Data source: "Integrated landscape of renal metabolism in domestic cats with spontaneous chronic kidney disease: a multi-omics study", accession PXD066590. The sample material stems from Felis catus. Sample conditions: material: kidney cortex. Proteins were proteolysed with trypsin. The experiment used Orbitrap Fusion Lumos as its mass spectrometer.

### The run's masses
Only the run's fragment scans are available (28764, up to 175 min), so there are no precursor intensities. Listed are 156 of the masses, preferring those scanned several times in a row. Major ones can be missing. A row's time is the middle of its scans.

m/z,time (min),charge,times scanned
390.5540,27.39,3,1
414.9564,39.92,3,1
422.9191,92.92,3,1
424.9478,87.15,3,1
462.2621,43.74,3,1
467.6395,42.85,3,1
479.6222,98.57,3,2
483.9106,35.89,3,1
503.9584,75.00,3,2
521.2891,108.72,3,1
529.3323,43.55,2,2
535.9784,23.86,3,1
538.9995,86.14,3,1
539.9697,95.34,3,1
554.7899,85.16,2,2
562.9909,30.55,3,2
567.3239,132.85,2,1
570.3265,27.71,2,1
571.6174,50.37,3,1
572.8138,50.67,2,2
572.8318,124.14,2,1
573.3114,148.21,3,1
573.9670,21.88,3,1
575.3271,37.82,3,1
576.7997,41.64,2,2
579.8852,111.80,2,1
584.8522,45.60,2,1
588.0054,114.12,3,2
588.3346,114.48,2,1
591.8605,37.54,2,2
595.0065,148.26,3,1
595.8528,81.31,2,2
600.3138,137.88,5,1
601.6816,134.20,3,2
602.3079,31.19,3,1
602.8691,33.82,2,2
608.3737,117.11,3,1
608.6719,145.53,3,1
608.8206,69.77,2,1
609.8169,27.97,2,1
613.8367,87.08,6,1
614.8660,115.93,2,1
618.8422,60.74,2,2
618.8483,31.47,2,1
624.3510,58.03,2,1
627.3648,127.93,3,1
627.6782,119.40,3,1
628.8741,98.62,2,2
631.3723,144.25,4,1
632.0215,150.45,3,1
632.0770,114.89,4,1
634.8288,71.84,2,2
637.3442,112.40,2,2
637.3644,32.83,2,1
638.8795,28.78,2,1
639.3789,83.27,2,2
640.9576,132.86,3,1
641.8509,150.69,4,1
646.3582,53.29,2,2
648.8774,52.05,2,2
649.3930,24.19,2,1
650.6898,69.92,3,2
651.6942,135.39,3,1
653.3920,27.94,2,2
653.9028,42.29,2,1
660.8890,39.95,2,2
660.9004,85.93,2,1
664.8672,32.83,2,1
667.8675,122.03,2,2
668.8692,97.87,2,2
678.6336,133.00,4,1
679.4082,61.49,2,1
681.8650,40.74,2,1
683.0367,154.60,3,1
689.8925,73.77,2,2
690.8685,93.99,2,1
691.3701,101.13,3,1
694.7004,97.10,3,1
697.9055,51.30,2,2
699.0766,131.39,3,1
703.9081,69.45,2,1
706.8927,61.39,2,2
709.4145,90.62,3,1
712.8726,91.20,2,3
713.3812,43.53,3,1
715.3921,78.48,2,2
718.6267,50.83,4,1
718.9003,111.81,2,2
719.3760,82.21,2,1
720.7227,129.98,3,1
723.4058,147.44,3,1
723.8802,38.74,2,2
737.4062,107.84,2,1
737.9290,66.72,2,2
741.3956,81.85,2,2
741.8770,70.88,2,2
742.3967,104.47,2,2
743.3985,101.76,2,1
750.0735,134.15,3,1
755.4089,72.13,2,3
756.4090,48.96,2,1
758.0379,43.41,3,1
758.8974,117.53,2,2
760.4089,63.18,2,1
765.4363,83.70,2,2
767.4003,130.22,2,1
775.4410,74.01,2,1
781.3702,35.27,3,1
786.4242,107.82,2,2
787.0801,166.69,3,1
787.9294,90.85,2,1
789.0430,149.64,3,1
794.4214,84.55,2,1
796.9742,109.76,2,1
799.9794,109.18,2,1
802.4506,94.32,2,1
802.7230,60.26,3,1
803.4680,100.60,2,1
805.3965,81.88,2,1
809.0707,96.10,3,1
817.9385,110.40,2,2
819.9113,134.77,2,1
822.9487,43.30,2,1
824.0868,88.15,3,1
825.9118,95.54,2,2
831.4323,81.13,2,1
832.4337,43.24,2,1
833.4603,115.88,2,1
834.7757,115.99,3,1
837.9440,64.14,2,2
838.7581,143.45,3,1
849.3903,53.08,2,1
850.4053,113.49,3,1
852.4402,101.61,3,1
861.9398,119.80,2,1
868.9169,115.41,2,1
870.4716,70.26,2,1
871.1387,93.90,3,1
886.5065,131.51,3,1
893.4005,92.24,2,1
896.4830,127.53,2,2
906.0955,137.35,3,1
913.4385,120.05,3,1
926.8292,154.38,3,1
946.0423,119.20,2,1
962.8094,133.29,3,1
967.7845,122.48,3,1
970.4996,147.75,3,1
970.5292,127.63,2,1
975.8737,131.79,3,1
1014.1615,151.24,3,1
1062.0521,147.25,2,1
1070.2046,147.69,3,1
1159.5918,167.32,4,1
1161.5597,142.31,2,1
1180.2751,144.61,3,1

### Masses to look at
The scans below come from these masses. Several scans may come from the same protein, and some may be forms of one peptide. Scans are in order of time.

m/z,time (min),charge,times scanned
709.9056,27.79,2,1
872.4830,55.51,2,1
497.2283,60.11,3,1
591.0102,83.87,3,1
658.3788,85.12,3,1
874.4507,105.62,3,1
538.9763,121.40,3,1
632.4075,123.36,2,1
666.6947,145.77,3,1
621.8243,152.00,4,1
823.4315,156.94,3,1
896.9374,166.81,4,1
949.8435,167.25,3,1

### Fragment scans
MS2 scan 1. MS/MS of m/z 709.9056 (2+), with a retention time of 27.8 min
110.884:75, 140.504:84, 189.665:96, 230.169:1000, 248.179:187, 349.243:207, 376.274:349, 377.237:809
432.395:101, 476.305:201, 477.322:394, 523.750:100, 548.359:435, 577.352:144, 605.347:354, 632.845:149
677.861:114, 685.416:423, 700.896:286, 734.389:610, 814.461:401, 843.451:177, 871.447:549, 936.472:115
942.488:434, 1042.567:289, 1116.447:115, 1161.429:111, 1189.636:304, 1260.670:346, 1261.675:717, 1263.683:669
Leading candidate: (tmt)-FVEEHATK(tmt)
Conf.: very high, 99%
Next best: none
Fragment ions: cleaved tag (230.169), a1 (349.243), y1 (376.274), b1 (377.237), b2 (476.305), y2 (477.322), y3 (548.359), a3 (577.352), b3 (605.347), y4 (685.416), precursor-H2O 2+ (700.896), b4 (734.389), y5 (814.461), a5 (843.451), b5 (871.447), b6 (942.488), y7 (1042.567)

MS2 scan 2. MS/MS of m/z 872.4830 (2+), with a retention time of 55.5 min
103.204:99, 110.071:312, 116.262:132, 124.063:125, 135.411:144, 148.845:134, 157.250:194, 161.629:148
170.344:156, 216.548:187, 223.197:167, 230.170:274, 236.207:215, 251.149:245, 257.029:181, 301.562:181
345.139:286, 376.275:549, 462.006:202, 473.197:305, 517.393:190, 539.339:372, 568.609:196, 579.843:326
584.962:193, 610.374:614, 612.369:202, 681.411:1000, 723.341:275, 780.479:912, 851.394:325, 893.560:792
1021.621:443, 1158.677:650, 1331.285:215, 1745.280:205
Leading candidate: TNEQIHQLVAAYK(tmt)
Conf.: very high, 99%
Next best: none
Fragment ions: Imm-H (110.071), cleaved tag (230.170), int IH (251.149), b3 (345.139), y1 (376.275), b4 (473.197), y2 (539.339), y8 2+ (579.843), y3 (610.374), y4 (681.411), b6 (723.341), y5 (780.479), b7 (851.394), y6 (893.560), y7 (1021.621), y8 (1158.677)

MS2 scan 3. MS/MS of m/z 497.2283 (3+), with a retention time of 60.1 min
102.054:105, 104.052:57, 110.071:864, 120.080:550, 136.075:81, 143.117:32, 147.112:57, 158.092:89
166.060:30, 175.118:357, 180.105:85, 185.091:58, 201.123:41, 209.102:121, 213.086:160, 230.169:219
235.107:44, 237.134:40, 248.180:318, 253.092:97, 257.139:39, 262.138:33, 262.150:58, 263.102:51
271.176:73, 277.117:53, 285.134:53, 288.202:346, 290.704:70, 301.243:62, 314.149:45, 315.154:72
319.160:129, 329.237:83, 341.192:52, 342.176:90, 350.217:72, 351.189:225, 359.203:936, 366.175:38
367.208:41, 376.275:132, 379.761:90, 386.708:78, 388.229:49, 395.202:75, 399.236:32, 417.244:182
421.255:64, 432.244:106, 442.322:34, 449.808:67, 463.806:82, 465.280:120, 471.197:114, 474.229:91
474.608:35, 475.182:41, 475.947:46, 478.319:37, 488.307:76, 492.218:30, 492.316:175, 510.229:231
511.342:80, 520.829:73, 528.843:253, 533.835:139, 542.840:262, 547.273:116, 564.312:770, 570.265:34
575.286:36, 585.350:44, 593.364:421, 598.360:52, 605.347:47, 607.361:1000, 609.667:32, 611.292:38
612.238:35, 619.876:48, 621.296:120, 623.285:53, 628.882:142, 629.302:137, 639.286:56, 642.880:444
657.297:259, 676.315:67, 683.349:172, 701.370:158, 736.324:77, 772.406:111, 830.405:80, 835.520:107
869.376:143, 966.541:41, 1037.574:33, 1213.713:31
Leading candidate: GSIHDFPDFDPSR
Conf.: very high, 99%
Next best: none
Fragment ions: Imm-H (110.071), Imm-F (120.080), y1-NH3 (158.092), y1 (175.118), y3 2+ (180.105), y2 (262.150), y3-H2O (341.192), y3-NH3 (342.176), y3 (359.203), int IHD (366.175), a4 (367.208), b4 (395.202), y4 (474.229), int DFPD (475.182), b5-H2O (492.218), b5 (510.229), y5 (621.296), a6 (629.302), b6-H2O (639.286), b6 (657.297), y6 (736.324), b8 (869.376)

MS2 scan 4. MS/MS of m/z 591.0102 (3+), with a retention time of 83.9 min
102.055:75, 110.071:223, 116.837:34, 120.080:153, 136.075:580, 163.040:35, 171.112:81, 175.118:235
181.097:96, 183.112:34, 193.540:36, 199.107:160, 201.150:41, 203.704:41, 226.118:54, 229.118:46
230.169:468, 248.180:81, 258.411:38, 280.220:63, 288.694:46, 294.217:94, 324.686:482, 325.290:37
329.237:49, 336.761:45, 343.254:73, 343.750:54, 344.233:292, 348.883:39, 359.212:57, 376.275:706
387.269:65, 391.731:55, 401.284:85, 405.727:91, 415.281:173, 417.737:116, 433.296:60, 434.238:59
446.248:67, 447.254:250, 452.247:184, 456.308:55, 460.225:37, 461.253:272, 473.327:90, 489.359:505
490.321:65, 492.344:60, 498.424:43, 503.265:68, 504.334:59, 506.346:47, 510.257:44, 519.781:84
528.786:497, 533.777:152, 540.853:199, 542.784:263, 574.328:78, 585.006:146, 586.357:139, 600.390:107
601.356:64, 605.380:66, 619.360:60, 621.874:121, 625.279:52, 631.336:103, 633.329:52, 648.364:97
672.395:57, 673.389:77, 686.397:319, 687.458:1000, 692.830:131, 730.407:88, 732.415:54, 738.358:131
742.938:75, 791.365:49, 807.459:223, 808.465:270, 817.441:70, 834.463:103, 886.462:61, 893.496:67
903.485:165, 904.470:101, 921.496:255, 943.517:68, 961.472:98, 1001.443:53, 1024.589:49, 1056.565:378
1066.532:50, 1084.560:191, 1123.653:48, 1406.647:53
Leading candidate: (tmt)-RFDVSSYPTLK(tmt)
Conf.: very high, 99%
Next best: none
Fragment ions: Imm-F (120.080), Imm-Y (136.075), int PT-CO (171.112), int PT-H2O (181.097), int PT (199.107), cleaved tag (230.169), b3 2+ (324.686), y4 2+ (344.233), y1 (376.275), b5 2+ (417.737), b6-H2O 2+ (452.247), b6 2+ (461.253), y2 (489.359), b7-H2O 2+ (533.777), b7 2+ (542.784), precursor-H2O 3+ (585.006), b3-NH3 (631.336), b3 (648.364), y4 (687.458), b4-NH3 (730.407), b5-NH3 (817.441), b5 (834.463), a6 (893.496), b6-H2O (903.485), b6-NH3 (904.470), b6 (921.496), y7 (1024.589), a7 (1056.565), b7 (1084.560), y8 (1123.653)

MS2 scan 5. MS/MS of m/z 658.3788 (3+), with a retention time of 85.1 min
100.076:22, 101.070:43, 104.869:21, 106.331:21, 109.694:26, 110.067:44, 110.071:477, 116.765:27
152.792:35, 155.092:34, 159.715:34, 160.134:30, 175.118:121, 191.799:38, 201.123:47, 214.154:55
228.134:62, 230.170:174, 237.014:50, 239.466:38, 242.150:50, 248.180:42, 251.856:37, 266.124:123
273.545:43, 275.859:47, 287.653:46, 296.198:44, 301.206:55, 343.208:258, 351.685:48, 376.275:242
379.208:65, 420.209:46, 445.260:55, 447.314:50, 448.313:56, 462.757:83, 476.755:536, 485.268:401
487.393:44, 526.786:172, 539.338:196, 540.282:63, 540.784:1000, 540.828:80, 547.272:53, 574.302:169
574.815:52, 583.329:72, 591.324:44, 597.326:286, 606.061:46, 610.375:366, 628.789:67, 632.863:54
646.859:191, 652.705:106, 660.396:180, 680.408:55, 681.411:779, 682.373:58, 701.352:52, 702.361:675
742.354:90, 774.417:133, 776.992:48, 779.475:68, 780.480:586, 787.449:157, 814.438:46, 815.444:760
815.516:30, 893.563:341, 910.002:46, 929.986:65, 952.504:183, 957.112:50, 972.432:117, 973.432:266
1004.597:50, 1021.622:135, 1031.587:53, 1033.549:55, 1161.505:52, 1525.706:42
Against scan 2, the neutral mass is about 229.16 Da heavier. The peaks in common include scan 2's y1, y2, y3, y4, y5, y6 and y7. Shifted by that mass: scan 2's b3 to 574.302, b4 to 702.361, b6 to 952.504.
Leading candidate: (tmt)-TNEQIHQLVAAYK(tmt)
Conf.: very high, 99%
Next best: none
Fragment ions: Imm-Q (101.070), Imm-H (110.071), int QI-CO (214.154), cleaved tag (230.170), int QI (242.150), int HQ (266.124), y1 (376.275), int QIH (379.208), b2 (445.260), b6 2+ (476.755), y2 (539.338), b7 2+ (540.784), b3 (574.302), b8 2+ (597.326), y3 (610.375), b9 2+ (646.859), precursor-NH3 3+ (652.705), y4 (681.411), b10 2+ (682.373), b4 (702.361), y5 (780.480), a5 (787.449), b5 (815.444), y6 (893.563), b6 (952.504), y7-NH3 (1004.597), y7 (1021.622)

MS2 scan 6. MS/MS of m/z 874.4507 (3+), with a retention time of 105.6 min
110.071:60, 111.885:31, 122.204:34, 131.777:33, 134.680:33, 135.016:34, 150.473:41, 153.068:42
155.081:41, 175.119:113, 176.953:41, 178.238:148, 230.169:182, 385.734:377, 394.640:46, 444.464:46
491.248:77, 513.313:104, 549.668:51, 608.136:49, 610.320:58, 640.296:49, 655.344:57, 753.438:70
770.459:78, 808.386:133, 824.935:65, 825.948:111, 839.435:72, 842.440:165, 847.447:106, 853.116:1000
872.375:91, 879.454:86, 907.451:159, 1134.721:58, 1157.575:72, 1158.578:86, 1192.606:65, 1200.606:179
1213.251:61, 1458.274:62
Leading candidate: (tmt)-TC(cam)FSM(ox)VPAVQQELDTRPQLR
Conf.: high, 90%
Next best: none
Fragment ions: y1 (175.119), cleaved tag (230.169), y6 2+ (385.734), b2 (491.248), y4 (513.313), a3 (610.320), y6-NH3 (753.438), y6 (770.459), b5-CH4SO (808.386), y14 2+ (825.948), precursor-CH4SO 3+ (853.116), b5 (872.375), b6-CH4SO (907.451)

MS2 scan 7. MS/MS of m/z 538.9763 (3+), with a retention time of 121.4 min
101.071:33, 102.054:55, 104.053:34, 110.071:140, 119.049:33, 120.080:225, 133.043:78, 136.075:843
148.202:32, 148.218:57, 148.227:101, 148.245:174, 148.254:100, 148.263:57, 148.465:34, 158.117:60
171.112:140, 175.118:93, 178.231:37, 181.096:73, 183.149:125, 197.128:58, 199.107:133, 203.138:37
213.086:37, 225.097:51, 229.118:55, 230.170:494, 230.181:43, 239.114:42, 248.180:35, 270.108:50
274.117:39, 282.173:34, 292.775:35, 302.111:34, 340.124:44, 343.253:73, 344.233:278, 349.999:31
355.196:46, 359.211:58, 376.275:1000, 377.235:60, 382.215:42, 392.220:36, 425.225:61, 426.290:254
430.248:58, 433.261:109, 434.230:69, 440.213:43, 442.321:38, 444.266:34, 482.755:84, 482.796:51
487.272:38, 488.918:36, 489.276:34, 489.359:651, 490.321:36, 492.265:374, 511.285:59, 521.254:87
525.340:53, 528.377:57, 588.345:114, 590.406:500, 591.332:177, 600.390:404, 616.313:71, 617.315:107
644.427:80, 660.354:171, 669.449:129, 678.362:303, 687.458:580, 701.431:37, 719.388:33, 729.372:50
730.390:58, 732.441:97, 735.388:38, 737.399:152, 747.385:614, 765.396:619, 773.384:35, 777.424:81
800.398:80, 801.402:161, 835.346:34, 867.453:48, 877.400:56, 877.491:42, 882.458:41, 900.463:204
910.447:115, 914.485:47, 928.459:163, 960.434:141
Compared with scan 4, the neutral mass is about 156.10 Da lighter. The peaks in common include scan 4's y1, y2, y4 and y4 2+. Shifted by that mass: that scan's b3 to 492.265 (b2 here), b5 to 678.362 (b4 here), b6 to 765.396 (b5 here), b7 to 928.459 (b6 here).
Leading candidate: (tmt)-FDVSSYPTLK(tmt)
Conf.: very high, 99%
Next best: none
Fragment ions: Imm-F (120.080), Imm-Y (136.075), int PT-CO (171.112), int PT-H2O (181.096), int PT (199.107), cleaved tag (230.170), y4 2+ (344.233), y1 (376.275), b1 (377.235), y2 (489.359), b2 (492.265), y3 (590.406), b3 (591.332), b4-H2O (660.354), y4-H2O (669.449), b4 (678.362), y4 (687.458), a5 (737.399), b5-H2O (747.385), b5 (765.396), a6 (900.463), b6-H2O (910.447), b6 (928.459)

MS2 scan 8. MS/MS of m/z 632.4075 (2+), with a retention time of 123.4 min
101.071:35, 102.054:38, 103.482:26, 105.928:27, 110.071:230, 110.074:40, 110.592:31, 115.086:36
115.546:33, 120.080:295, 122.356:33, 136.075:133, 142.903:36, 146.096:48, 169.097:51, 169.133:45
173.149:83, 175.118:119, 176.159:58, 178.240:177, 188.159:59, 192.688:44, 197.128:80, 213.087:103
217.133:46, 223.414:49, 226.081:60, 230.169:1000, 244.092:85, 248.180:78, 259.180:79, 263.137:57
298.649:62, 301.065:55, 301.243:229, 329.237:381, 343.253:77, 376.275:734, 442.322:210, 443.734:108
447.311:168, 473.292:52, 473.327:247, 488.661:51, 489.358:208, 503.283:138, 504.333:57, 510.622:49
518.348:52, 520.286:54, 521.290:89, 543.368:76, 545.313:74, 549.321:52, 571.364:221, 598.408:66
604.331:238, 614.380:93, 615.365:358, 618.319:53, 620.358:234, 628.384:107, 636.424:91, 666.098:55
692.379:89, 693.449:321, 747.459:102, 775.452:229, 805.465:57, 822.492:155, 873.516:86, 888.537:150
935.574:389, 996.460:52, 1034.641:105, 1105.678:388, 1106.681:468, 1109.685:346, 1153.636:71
Leading candidate: (tmt)-VLEGFIK(tmt)
Conf.: very high, 99%
Next best: none
Fragment ions: Imm-E (102.054), Imm-F (120.080), cleaved tag (230.169), a1 (301.243), b1 (329.237), y1 (376.275), b2 (442.322), y2 (489.358), a3 (543.368), b3 (571.364), b4 (628.384), y3 (636.424), y4 (693.449), a5 (747.459), b5 (775.452), y5-NH3 (805.465), y5 (822.492), b6 (888.537), y6 (935.574)

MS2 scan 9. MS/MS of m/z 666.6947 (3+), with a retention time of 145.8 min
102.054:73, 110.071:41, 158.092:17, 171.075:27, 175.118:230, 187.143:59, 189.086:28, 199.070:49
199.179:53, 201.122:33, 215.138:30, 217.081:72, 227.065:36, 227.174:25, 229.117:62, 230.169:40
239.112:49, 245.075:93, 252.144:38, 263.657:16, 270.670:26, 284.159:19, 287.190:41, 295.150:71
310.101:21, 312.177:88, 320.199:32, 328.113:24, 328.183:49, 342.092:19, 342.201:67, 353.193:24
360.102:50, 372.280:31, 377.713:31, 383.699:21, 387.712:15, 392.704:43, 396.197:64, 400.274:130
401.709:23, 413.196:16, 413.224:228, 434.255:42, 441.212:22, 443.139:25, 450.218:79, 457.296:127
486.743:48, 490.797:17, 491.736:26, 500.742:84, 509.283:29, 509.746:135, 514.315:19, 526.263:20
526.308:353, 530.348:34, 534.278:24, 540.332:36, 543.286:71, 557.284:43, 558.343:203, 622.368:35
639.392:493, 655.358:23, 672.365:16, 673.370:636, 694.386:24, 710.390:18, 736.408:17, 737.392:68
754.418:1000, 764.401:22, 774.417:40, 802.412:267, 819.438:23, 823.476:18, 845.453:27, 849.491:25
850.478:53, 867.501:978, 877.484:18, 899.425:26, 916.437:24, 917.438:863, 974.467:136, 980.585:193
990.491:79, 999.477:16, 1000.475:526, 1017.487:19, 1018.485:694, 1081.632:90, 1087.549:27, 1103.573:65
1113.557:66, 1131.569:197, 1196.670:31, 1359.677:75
Leading candidate: (tmt)-GLGTDEDTIIDIITHR
Conf.: very high, 99%
Next best: none
Fragment ions: Imm-E (102.054), Imm-H (110.071), y1-NH3 (158.092), y1 (175.118), int TI-CO (187.143), int TD-CO (189.086), int TD-H2O (199.070), int II-CO (199.179), int ID-CO (201.122), int TI (215.138), int TD (217.081), int DE-H2O (227.065), int II (227.174), int ID (229.117), cleaved tag (230.169), int TH (239.112), int DE (245.075), y4 2+ (263.657), b1 (287.190), y2-NH3 (295.150), y2 (312.177), y5 2+ (320.199), int DED-H2O (342.092), int IID (342.201), int DED (360.102), a2 (372.280), y6 2+ (377.713), y3-NH3 (396.197), b2 (400.274), y3 (413.224), y7 2+ (434.255), b3 (457.296), y8 2+ (490.797), y4-NH3 (509.283), y4 (526.308), a4 (530.348), b4-H2O (540.332), b4 (558.343), y5-NH3 (622.368), y5 (639.392), b5-H2O (655.358), b5 (673.370), y6-H2O (736.408), y6-NH3 (737.392), y6 (754.418), a6 (774.417), b6 (802.412), y7-H2O (849.491), y7-NH3 (850.478), y7 (867.501), b7-H2O (899.425), b7 (917.438), y8 (980.585), a8 (990.491), b8-H2O (1000.475), b8 (1018.485), y9 (1081.632), a9 (1103.573), b9-H2O (1113.557), b9 (1131.569), y10 (1196.670), b11 (1359.677)

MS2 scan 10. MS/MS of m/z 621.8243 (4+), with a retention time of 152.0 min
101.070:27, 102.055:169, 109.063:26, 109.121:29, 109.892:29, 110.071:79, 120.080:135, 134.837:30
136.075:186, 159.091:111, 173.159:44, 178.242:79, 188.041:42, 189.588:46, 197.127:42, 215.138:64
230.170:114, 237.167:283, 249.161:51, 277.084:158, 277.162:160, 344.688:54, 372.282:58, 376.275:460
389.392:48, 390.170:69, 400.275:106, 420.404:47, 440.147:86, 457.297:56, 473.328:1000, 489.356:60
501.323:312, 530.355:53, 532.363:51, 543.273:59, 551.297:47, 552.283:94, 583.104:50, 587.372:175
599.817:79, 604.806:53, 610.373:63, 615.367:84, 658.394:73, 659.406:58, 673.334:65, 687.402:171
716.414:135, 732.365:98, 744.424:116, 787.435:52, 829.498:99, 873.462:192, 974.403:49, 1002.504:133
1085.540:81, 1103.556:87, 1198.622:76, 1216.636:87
Leading candidate: (tmt)-GITWGEETLM(ox)EYLENPK(tmt)
Conf.: very high, 99%
Next best: none
Fragment ions: Imm-E (102.055), Imm-Y (136.075), Imm-W (159.091), int IT-H2O (197.127), int IT (215.138), cleaved tag (230.170), y2 2+ (237.167), int M(ox)E (277.084), a2 (372.282), y1 (376.275), int LM(ox)E (390.170), b2 (400.275), int M(ox)EY (440.147), y2 (473.328), b3 (501.323), y3 (587.372), a4 (659.406), b4 (687.402), y4 (716.414), b5 (744.424), y5 (829.498), b6 (873.462), b7 (1002.504), b8-H2O (1085.540), b8 (1103.556), b9-H2O (1198.622), b9 (1216.636)

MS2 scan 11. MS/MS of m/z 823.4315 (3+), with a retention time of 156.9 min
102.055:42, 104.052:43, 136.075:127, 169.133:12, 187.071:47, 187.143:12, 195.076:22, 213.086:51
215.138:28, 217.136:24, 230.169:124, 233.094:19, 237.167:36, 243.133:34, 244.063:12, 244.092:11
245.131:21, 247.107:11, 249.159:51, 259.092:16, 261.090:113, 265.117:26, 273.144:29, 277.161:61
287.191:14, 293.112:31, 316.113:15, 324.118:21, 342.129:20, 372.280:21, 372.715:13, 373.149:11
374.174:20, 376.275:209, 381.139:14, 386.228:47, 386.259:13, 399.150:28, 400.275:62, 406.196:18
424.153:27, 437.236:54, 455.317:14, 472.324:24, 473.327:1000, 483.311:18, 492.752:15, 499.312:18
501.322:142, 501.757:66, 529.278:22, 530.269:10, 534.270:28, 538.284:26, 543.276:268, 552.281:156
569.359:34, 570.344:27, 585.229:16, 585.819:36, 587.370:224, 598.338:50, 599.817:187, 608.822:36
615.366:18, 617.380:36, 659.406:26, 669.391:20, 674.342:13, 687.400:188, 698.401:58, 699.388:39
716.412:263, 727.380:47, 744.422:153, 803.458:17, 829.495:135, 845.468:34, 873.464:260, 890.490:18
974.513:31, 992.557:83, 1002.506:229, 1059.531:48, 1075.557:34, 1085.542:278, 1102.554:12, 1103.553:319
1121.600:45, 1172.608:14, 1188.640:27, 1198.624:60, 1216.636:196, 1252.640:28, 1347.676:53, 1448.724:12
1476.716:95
Relative to scan 10, this peptide measures about 16.00 Da lighter. Shared peaks include scan 10's b8, b9, y1, y2, y2 2+, y3, y4 and y5.
Leading candidate: (tmt)-GITWGEETLMEYLENPK(tmt)
Conf.: very high, 99%
Next best: none
Fragment ions: Imm-E (102.055), Imm-M (104.052), Imm-Y (136.075), int GE (187.071), int IT-CO (187.143), int IT (215.138), int LM-CO (217.136), cleaved tag (230.169), int ME-CO (233.094), y2 2+ (237.167), int LE (243.133), int EN (244.092), int LM (245.131), int EE (259.092), int ME (261.090), int EY-CO (265.117), b1 (287.191), int EY (293.112), int GEE (316.113), a2 (372.280), int WGE (373.149), int LME (374.174), y1 (376.275), b2 (400.275), int EYL (406.196), int MEY (424.153), y2-H2O (455.317), y2 (473.327), b3-H2O (483.311), b3 (501.322), y3-H2O (569.359), y3-NH3 (570.344), y3 (587.370), a4 (659.406), b4-H2O (669.391), b4 (687.400), y4-H2O (698.401), y4-NH3 (699.388), y4 (716.412), b5 (744.422), y5 (829.495), a6 (845.468), b6 (873.464), a7 (974.513), y6 (992.557), b7 (1002.506), a8 (1075.557), b8-H2O (1085.542), b8 (1103.553), y7 (1121.600), a9 (1188.640), b9-H2O (1198.624), b9 (1216.636), y8 (1252.640), b10 (1347.676), a11 (1448.724), b11 (1476.716)

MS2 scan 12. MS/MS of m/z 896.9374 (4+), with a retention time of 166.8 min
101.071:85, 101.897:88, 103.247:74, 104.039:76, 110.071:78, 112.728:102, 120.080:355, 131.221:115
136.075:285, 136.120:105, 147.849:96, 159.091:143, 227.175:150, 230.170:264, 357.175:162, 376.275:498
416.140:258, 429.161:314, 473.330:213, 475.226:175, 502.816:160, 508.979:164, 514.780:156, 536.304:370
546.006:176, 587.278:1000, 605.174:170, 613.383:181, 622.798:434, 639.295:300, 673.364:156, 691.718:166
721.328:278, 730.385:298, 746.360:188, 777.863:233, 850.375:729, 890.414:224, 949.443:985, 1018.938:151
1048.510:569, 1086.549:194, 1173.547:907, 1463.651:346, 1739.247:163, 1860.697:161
Leading candidate: (tmt)-DNFDEVVNDADIILVEFYAPWC(cam)GHC(cam)K(tmt)
Conf.: very high, 99%
Next best: none
Fragment ions: Imm-H (110.071), Imm-F (120.080), Imm-Y (136.075), Imm-W (159.091), int II (227.175), cleaved tag (230.170), y1 (376.275), int NDAD (416.140), y2 (536.304), y7 2+ (587.278), y8 2+ (622.798), y3 (673.364), b4 (721.328), y4 (730.385), y10 2+ (777.863), b5 (850.375), y5 (890.414), b6 (949.443), b7 (1048.510), y7 (1173.547), b11 (1463.651)

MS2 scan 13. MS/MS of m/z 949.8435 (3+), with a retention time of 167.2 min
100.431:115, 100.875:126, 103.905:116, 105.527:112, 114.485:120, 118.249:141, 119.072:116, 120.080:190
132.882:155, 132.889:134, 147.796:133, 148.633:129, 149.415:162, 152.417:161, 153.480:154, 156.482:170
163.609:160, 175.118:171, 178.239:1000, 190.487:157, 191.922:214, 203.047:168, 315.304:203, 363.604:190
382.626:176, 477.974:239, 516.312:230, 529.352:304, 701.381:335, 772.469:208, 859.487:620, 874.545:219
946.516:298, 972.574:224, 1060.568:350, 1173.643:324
Leading candidate: (tmt)-SVLLC(cam)GIETQAC(cam)ILNTTLDLLDR
Conf.: high, 90%
Next best: none
Fragment ions: y1 (175.118), y4 (516.312), b3 (529.352), b6 (859.487), y8 (946.516), b7 (972.574), y9 (1060.568), y10 (1173.643)

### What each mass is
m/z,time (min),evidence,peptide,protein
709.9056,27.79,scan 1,(tmt)-FVEEHATK(tmt),PDIA4
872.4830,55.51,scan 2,TNEQIHQLVAAYK(tmt),ANXA6
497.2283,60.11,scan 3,GSIHDFPDFDPSR,ANXA6
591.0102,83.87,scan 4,(tmt)-RFDVSSYPTLK(tmt),PDIA4
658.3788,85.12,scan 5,(tmt)-TNEQIHQLVAAYK(tmt),ANXA6
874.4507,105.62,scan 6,(tmt)-TC(cam)FSM(ox)VPAVQQELDTRPQLR,Isochorismatase domain containing 2 (A0ABI7ZZQ1)
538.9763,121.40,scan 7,(tmt)-FDVSSYPTLK(tmt),PDIA4
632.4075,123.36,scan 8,(tmt)-VLEGFIK(tmt),CRELD1
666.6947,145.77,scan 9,(tmt)-GLGTDEDTIIDIITHR,ANXA6
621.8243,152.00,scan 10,(tmt)-GITWGEETLM(ox)EYLENPK(tmt),CYCS
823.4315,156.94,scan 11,(tmt)-GITWGEETLMEYLENPK(tmt),CYCS
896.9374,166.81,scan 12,(tmt)-DNFDEVVNDADIILVEFYAPWC(cam)GHC(cam)K(tmt),PDIA4
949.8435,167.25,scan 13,(tmt)-SVLLC(cam)GIETQAC(cam)ILNTTLDLLDR,Isochorismatase domain containing 2 (A0ABI7ZZQ1)

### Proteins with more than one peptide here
- Scans 1, 4, 7 and 12: 4 peptides of Protein disulfide-isomerase (PDIA4, A0ABI8A4T8). These scans cover residues 335-360, 396-406 and 780-787 of its 795 residues.
- Scans 2, 3, 5 and 9: 3 peptides of Annexin (ANXA6, A0ABI7Y8N5). These scans cover residues 79-91, 190-202 and 445-460 of its 734 residues.
- Scans 6 and 13: 2 peptides of Isochorismatase domain containing 2 (A0ABI7ZZQ1). These scans cover residues 82-124 of its 441 residues.